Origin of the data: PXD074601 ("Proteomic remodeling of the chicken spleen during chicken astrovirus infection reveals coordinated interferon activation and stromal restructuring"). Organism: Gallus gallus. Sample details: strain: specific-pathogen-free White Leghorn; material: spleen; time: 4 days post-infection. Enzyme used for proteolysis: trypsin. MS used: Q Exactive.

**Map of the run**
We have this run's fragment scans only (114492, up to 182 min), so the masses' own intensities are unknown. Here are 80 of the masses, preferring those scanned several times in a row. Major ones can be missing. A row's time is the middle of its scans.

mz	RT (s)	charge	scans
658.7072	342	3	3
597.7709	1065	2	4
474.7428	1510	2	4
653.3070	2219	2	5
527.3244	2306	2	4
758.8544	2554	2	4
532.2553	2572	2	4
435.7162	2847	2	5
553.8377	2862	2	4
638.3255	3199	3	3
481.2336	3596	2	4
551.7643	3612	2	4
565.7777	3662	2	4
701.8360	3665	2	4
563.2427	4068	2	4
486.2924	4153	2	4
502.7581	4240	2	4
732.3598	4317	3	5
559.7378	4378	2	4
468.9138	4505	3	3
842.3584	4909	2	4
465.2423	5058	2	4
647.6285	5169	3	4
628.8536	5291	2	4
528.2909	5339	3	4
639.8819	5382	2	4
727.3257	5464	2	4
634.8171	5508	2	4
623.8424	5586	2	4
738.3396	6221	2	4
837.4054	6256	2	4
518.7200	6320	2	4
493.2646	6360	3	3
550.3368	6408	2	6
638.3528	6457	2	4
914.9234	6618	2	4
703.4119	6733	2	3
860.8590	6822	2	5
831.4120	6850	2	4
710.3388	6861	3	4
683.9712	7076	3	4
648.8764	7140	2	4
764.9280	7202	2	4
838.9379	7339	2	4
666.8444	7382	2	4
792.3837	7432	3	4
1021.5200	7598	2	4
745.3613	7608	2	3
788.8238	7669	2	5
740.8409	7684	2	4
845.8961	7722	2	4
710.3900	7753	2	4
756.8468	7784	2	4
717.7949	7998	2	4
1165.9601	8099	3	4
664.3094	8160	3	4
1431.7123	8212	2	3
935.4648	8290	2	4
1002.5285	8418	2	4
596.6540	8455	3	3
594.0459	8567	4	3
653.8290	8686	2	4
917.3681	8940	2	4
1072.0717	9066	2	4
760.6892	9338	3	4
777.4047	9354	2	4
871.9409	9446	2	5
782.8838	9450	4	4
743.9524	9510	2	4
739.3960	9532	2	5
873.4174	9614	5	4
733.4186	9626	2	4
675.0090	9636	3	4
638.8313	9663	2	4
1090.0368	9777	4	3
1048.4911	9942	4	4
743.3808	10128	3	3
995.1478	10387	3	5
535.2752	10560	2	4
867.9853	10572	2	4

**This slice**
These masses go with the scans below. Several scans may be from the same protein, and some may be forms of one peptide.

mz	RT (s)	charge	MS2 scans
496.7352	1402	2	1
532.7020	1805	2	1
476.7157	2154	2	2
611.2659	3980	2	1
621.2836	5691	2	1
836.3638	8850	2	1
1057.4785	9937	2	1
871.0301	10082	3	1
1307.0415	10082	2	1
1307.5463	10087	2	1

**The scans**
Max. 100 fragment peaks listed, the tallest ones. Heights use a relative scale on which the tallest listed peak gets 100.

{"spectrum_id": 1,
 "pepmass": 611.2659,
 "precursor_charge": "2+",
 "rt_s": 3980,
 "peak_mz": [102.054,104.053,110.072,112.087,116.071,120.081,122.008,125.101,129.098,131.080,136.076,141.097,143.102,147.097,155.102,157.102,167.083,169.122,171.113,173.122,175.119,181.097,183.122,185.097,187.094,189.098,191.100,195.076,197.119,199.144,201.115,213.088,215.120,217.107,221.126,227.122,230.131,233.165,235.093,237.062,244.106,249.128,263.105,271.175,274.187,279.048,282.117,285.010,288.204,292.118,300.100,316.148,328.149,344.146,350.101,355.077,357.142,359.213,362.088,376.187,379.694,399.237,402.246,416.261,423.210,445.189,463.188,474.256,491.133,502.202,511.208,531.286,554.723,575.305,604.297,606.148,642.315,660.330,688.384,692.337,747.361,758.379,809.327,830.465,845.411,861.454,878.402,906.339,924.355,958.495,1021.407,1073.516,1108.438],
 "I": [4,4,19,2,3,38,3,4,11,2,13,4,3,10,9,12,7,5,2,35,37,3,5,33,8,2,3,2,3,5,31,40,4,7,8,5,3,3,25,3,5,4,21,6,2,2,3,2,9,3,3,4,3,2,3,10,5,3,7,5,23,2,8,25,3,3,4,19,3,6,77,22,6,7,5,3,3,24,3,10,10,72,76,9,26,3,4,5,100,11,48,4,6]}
Top hit: LSPDC(mmts)EDQIR
Confidence in the match: 0.99
From: Golgi apparatus protein 1 (GLG1, Q02391)
Labelled peaks: {"y1 +R": 175.119, "y2 +I": 288.204, "y3 +Q": 416.261, "y4 +D": 531.286, "y5 +E": 660.330, "y6 +C(mmts)": 809.327, "y7 +D": 924.355, "y8 +P": 1021.407, "y8++": 511.208, "y9 +S": 1108.438, "y9++": 554.723, "y2-NH3": 271.175, "y3-NH3": 399.237, "y5-H2O": 642.315, "y7-H2O": 906.339, "y8-H2O++": 502.202, "imm(E)": 102.054, "imm(R-NH3)": 112.087}
Looks chimeric with: C(mmts)LEAAITPETK, 2+, precursor 611.30. Ions: y4 474.256, y5 575.305, y6 688.384, y8 830.465

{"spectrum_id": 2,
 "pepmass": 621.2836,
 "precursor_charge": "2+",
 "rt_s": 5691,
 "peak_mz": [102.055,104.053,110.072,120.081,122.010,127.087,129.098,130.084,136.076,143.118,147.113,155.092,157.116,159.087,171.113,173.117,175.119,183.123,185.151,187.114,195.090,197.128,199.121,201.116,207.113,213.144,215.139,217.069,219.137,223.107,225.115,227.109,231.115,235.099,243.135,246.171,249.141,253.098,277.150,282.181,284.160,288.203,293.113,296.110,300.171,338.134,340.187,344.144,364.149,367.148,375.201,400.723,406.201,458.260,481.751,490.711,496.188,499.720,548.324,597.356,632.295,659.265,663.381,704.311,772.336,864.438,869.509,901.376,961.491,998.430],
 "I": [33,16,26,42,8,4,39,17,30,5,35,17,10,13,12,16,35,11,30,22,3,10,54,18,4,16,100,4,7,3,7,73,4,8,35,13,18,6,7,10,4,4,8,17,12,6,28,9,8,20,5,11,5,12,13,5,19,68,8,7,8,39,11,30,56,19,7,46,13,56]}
Top hit: LEPELYEAC(mmts)K selected as M+1
Confidence in the match: 0.99
From: Golgi apparatus protein 1 (GLG1, Q02391)
Labelled peaks: {"y1 +K": 147.113, "y2 +C(mmts)": 296.110, "y3 +A": 367.148, "y4 +E": 496.188, "y6 +LY": 772.336, "y7 +E": 901.376, "y8 +P": 998.430, "y8++": 499.720, "b2 +LE": 243.135, "b3 +P": 340.187, "y1-NH3": 130.084, "y8-H2O++": 490.711, "a2": 215.139, "int(YE)": 293.113, "int(YEA)": 364.149, "int(PELYE)": 632.295, "imm(E)": 102.055, "imm(Y)": 136.076}

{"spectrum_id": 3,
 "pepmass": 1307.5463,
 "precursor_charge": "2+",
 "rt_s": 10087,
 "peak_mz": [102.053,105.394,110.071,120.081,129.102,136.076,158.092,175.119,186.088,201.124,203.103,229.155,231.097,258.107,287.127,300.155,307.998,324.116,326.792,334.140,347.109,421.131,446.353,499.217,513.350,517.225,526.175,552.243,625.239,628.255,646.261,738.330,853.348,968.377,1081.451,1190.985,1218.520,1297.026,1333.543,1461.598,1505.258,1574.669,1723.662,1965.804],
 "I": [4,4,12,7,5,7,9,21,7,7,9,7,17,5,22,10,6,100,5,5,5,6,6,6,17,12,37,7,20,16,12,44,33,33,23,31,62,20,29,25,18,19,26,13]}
Top hit: TETGQELEC(mmts)LQDHLDDLVSDC(mmts)R selected as M+3
Confidence in the match: 0.99
From: Golgi apparatus protein 1 (GLG1, Q02391)
Labelled peaks: {"y1 +R": 175.119, "y2 +C(mmts)": 324.116, "y4 +SD": 526.175, "y5 +V": 625.239, "y6 +L": 738.330, "y7 +D": 853.348, "y8 +D": 968.377, "y9 +L": 1081.451, "y10 +H": 1218.520, "y11 +D": 1333.543, "y12 +Q": 1461.598, "y13 +L": 1574.669, "y14 +C(mmts)": 1723.662, "y16 +LE": 1965.804, "y20++": 1190.985, "b2 +TE": 231.097, "b5 +TGQ": 517.225, "b6 +E": 646.261, "y1-NH3": 158.092, "y3-H2O": 421.131, "b5-H2O": 499.217, "b6-H2O": 628.255, "a2": 203.103, "parent-H2O++": 1297.026, "int(GQ)": 186.088, "int(QE)": 258.107, "imm(E)": 102.053, "imm(H)": 110.071}

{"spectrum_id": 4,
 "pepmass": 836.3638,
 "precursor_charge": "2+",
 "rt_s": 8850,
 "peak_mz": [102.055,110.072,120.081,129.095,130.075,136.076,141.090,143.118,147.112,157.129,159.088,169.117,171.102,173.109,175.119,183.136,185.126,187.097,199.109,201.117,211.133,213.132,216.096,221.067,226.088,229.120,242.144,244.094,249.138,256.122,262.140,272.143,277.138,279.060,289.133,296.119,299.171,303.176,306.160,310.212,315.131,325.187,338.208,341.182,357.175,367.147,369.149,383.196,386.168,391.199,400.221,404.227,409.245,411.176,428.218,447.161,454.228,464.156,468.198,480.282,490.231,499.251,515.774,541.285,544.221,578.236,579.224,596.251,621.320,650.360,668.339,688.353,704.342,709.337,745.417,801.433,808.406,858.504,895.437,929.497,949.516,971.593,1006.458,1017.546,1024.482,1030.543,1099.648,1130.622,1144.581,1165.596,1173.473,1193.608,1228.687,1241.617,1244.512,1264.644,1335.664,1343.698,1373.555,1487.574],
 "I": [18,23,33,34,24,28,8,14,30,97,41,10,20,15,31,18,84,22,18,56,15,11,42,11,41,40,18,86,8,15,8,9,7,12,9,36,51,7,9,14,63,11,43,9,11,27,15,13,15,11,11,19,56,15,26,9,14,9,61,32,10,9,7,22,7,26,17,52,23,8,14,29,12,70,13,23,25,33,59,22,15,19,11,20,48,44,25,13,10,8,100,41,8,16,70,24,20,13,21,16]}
Top hit: ALNEAC(mmts)ESVIQTAC(mmts)K
Confidence in the match: 0.99
From: Golgi apparatus protein 1 (GLG1, Q02391)
Labelled peaks: {"y1 +K": 147.112, "y3 +AC(mmts)": 367.147, "y4 +T": 468.198, "y5 +Q": 596.251, "y6 +I": 709.337, "y7 +V": 808.406, "y8 +S": 895.437, "y9 +E": 1024.482, "y10 +C(mmts)": 1173.473, "y11 +A": 1244.512, "y12 +E": 1373.555, "b2 +AL": 185.126, "b3 +N": 299.171, "b4 +E": 428.218, "b5 +A": 499.251, "y5-H2O": 578.236, "y5-NH3": 579.224, "y9-H2O": 1006.458, "a4": 400.221, "int(NEA)": 315.131, "int(LNE)": 357.175, "imm(E)": 102.055}

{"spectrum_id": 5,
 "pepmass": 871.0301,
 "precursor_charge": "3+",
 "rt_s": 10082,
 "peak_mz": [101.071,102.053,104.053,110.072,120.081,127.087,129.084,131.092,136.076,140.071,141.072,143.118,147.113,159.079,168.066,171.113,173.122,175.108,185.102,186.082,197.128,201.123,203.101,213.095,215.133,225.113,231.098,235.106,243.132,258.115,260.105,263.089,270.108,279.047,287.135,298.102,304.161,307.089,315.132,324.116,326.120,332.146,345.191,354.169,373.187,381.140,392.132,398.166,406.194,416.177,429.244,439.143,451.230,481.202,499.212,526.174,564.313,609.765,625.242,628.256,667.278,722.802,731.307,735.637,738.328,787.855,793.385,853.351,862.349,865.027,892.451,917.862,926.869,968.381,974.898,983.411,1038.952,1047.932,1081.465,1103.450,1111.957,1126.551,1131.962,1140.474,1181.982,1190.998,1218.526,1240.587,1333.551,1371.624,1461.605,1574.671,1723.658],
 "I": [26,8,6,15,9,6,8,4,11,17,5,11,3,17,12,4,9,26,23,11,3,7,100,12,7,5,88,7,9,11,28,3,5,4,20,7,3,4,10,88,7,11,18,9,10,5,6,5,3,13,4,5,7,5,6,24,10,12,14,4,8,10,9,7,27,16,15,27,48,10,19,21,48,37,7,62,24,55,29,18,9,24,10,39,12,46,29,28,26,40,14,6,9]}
Top hit: TETGQELEC(mmts)LQDHLDDLVSDC(mmts)R
Confidence in the match: 0.99
From: Golgi apparatus protein 1 (GLG1, Q02391)
Labelled peaks: {"y2 +C(mmts)R": 324.116, "y3 +D": 439.143, "y4 +S": 526.174, "y5 +V": 625.242, "y6 +L": 738.328, "y7 +D": 853.351, "y8 +D": 968.381, "y9 +L": 1081.465, "y10 +H": 1218.526, "y10++": 609.765, "y11 +D": 1333.551, "y11++": 667.278, "y12 +Q": 1461.605, "y12++": 731.307, "y13++ +L": 787.855, "y14++ +C(mmts)": 862.349, "y15++ +E": 926.869, "y16++ +L": 983.411, "y17++ +E": 1047.932, "y18++ +Q": 1111.957, "y19++ +G": 1140.474, "y20++ +T": 1190.998, "b2 +TE": 231.098, "b3 +T": 332.146, "y2-NH3": 307.089, "y12-NH3++": 722.802, "y15-H2O++": 917.862, "y16-NH3++": 974.898, "y18-NH3++": 1103.450, "y19-NH3++": 1131.962, "y20-H2O++": 1181.982, "b5-H2O": 499.212, "b6-H2O": 628.256, "a2": 203.101, "parent-H2O+++": 865.027, "int(EL)": 243.132, "int(C(mmts)L)": 263.089, "int(EC(mmts))": 279.047, "int(TGQ)": 287.135, "int(GQE)": 315.132, "int(LEC(mmts))": 392.132, "int(ETGQ)": 416.177, "int(DHLD)": 481.202, "imm(Q)": 101.071, "imm(E)": 102.053, "imm(H)": 110.072}

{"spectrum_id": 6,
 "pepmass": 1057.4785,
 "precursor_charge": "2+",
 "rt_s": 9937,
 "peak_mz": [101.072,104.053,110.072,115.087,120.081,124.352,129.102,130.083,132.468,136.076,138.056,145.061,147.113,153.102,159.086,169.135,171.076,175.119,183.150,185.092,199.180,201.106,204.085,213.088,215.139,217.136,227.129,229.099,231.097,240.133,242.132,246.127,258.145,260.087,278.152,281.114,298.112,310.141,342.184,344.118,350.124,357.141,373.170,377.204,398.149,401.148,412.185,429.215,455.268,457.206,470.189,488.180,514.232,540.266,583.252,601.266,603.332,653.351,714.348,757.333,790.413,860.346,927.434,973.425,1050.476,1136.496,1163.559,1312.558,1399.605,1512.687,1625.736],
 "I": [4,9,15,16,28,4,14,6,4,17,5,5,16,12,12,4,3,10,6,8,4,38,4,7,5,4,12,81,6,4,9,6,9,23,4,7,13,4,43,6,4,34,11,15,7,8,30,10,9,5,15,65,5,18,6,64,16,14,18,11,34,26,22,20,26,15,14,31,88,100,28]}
Top hit: SGDPMILSC(mmts)LMEHLYTEK selected as M+1
Confidence in the match: 0.99
From: Golgi apparatus protein 1 (GLG1, Q02391)
Labelled peaks: {"y1 +K": 147.113, "y3 +TE": 377.204, "y4 +Y": 540.266, "y5 +L": 653.351, "y6 +H": 790.413, "y11": 1399.605, "y12 +L": 1512.687, "y15++ +PMI": 927.434, "b2 +SG": 145.061, "b3 +D": 260.087, "b4 +P": 357.141, "b5 +M": 488.180, "b6 +I": 601.266, "b7 +L": 714.348, "y1-H2O": 129.102, "y2-H2O": 258.145, "b6-H2O": 583.252, "int(DP-CO)": 185.092, "int(PM-CO)": 201.106, "int(DP)": 213.088, "int(PM)": 229.099, "int(TE)": 231.097, "int(PMI)": 342.184, "int(MEH)": 398.149, "int(GDPM)": 401.148, "int(PMIL)": 455.268, "imm(M)": 104.053, "imm(H)": 110.072, "imm(Y)": 136.076}

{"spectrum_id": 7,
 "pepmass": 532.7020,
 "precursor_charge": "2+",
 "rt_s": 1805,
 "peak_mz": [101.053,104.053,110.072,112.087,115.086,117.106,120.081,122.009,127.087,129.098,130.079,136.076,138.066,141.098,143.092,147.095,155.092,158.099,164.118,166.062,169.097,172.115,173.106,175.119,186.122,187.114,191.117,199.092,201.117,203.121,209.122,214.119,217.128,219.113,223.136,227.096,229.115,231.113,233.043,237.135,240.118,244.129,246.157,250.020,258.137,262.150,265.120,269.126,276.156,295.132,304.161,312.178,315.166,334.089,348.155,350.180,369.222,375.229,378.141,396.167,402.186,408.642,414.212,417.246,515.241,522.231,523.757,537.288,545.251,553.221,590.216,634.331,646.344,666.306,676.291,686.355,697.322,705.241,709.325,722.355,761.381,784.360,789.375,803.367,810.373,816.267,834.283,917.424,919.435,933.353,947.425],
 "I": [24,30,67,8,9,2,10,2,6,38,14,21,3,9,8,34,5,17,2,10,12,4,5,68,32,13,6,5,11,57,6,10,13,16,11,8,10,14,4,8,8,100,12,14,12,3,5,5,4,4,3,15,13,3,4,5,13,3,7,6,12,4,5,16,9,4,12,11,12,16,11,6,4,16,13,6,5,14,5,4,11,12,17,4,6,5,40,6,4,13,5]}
Top hit: MVEDC(mmts)EHR
Confidence in the match: 0.99
From: Golgi apparatus protein 1 (GLG1, Q02391)
Labelled peaks: {"y1 +R": 175.119, "y2 +H": 312.178, "y4 +C(mmts)E": 590.216, "y5 +D": 705.241, "y6 +E": 834.283, "y7 +V": 933.353, "b2 +MV": 231.113, "y6-H2O": 816.267, "y6-H2O++": 408.642, "a2": 203.121, "imm(M)": 104.053, "imm(H)": 110.072, "imm(R-NH3)": 112.087}

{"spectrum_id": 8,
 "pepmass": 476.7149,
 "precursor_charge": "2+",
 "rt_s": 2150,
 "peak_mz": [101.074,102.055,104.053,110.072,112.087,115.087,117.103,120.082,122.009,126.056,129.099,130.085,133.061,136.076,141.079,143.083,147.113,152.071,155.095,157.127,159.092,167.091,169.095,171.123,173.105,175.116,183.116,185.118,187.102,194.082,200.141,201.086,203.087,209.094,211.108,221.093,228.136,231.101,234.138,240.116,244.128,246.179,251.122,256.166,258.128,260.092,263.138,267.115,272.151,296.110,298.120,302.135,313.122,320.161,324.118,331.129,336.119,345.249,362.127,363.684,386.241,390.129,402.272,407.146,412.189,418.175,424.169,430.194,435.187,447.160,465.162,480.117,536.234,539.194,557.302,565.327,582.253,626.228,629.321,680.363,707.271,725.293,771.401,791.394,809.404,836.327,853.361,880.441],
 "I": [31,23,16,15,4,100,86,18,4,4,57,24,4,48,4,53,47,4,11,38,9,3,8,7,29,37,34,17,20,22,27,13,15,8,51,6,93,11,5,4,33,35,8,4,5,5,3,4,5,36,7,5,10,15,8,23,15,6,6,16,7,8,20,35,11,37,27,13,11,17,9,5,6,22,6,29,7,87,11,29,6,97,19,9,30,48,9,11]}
Top hit: VQVSDQC(mmts)K
Confidence in the match: 0.99
From: Golgi apparatus protein 1 (GLG1, Q02391)
Labelled peaks: {"y1 +K": 147.113, "y2 +C(mmts)": 296.110, "y3 +Q": 424.169, "y4 +D": 539.194, "y5 +S": 626.228, "y6 +V": 725.293, "y7 +Q": 853.361, "b2 +VQ": 228.136, "y1-NH3": 130.085, "y3-NH3": 407.146, "y7-NH3": 836.327, "y7-H2O++": 418.175, "b2-NH3": 211.108, "a2": 200.141, "int(VSD)": 302.135, "int(QVSD)": 430.194}
Looks chimeric with: AAEDYGVVK, 2+, precursor 476.24. Ions: b2 143.083, y2 246.179, y3 345.249, y4 402.272, y6 680.363, y7 809.404, y8 880.441

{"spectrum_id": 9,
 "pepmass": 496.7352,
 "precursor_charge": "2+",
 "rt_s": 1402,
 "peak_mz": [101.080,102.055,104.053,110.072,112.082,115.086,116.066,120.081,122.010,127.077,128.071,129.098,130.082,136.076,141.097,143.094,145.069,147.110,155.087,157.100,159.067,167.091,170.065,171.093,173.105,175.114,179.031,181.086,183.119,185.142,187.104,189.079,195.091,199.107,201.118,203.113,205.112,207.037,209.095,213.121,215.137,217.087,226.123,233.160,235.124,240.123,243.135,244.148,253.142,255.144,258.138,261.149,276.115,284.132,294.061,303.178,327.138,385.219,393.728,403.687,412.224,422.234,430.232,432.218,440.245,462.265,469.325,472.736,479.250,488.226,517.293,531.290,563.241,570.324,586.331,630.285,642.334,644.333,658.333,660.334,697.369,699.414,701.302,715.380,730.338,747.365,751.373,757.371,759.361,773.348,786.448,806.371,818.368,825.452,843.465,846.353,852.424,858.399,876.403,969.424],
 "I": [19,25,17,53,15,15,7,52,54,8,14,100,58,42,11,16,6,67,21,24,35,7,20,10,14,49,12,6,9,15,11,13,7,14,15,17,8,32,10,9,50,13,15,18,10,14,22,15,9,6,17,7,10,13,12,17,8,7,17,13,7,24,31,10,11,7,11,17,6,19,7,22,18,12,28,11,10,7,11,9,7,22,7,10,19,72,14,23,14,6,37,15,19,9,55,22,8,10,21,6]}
Top hit: C(mmts)GSIRPGEK
Confidence in the match: 0.99
From: Golgi apparatus protein 1 (GLG1, Q02391)
Labelled peaks: {"y4": 430.232, "y5 +R": 586.331, "y6 +I": 699.414, "y7 +S": 786.448, "y7++": 393.728, "y8 +G": 843.465, "y8++": 422.234, "b3 +C(mmts)GS": 294.061, "b5 +IR": 563.241, "b8 +PGE": 846.353, "y4-H2O": 412.224, "y7-NH3++": 385.219, "y8-H2O": 825.452, "a1": 122.010, "a2": 179.031, "a8": 818.368, "parent-NH3++": 488.226, "imm(E)": 102.055}

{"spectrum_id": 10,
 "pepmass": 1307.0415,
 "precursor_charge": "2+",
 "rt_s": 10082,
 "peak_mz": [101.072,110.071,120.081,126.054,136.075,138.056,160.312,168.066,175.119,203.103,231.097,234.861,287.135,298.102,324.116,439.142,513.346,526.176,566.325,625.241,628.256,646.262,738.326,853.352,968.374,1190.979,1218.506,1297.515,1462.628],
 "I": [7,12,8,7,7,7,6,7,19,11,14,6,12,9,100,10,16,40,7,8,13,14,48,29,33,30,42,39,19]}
Top hit: TETGQELEC(mmts)LQDHLDDLVSDC(mmts)R selected as M+2
Confidence in the match: 0.98
From: Golgi apparatus protein 1 (GLG1, Q02391)
Labelled peaks: {"y1 +R": 175.119, "y2 +C(mmts)": 324.116, "y3 +D": 439.142, "y4 +S": 526.176, "y5 +V": 625.241, "y6 +L": 738.326, "y7 +D": 853.352, "y8 +D": 968.374, "y10 +HL": 1218.506, "y20++": 1190.979, "b2 +TE": 231.097, "b6": 646.262, "b6-H2O": 628.256, "a2": 203.103, "parent-NH3++": 1297.515, "int(TGQ)": 287.135, "imm(Q)": 101.072, "imm(H)": 110.071}

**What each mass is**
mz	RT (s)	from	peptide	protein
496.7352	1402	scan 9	C(mmts)GSIRPGEK	GLG1
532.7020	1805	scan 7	MVEDC(mmts)EHR	GLG1
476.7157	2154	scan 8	VQVSDQC(mmts)K	GLG1
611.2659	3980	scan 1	LSPDC(mmts)EDQIR	GLG1
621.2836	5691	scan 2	LEPELYEAC(mmts)K selected as M+1	GLG1
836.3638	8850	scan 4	ALNEAC(mmts)ESVIQTAC(mmts)K	GLG1
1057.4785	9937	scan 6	SGDPMILSC(mmts)LMEHLYTEK selected as M+1	GLG1
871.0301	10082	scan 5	TETGQELEC(mmts)LQDHLDDLVSDC(mmts)R	GLG1
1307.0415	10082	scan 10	TETGQELEC(mmts)LQDHLDDLVSDC(mmts)R selected as M+2	GLG1
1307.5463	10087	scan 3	TETGQELEC(mmts)LQDHLDDLVSDC(mmts)R selected as M+3	GLG1

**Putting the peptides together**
- Scans 1, 2, 3, 4, 5, 6, 7, 8, 9 and 10: 8 peptides of Golgi apparatus protein 1 (GLG1, Q02391). These scans cover residues 213-221, 248-255, 465-479, 483-508, 614-635, 781-790 and 943-952 of its 1142 residues.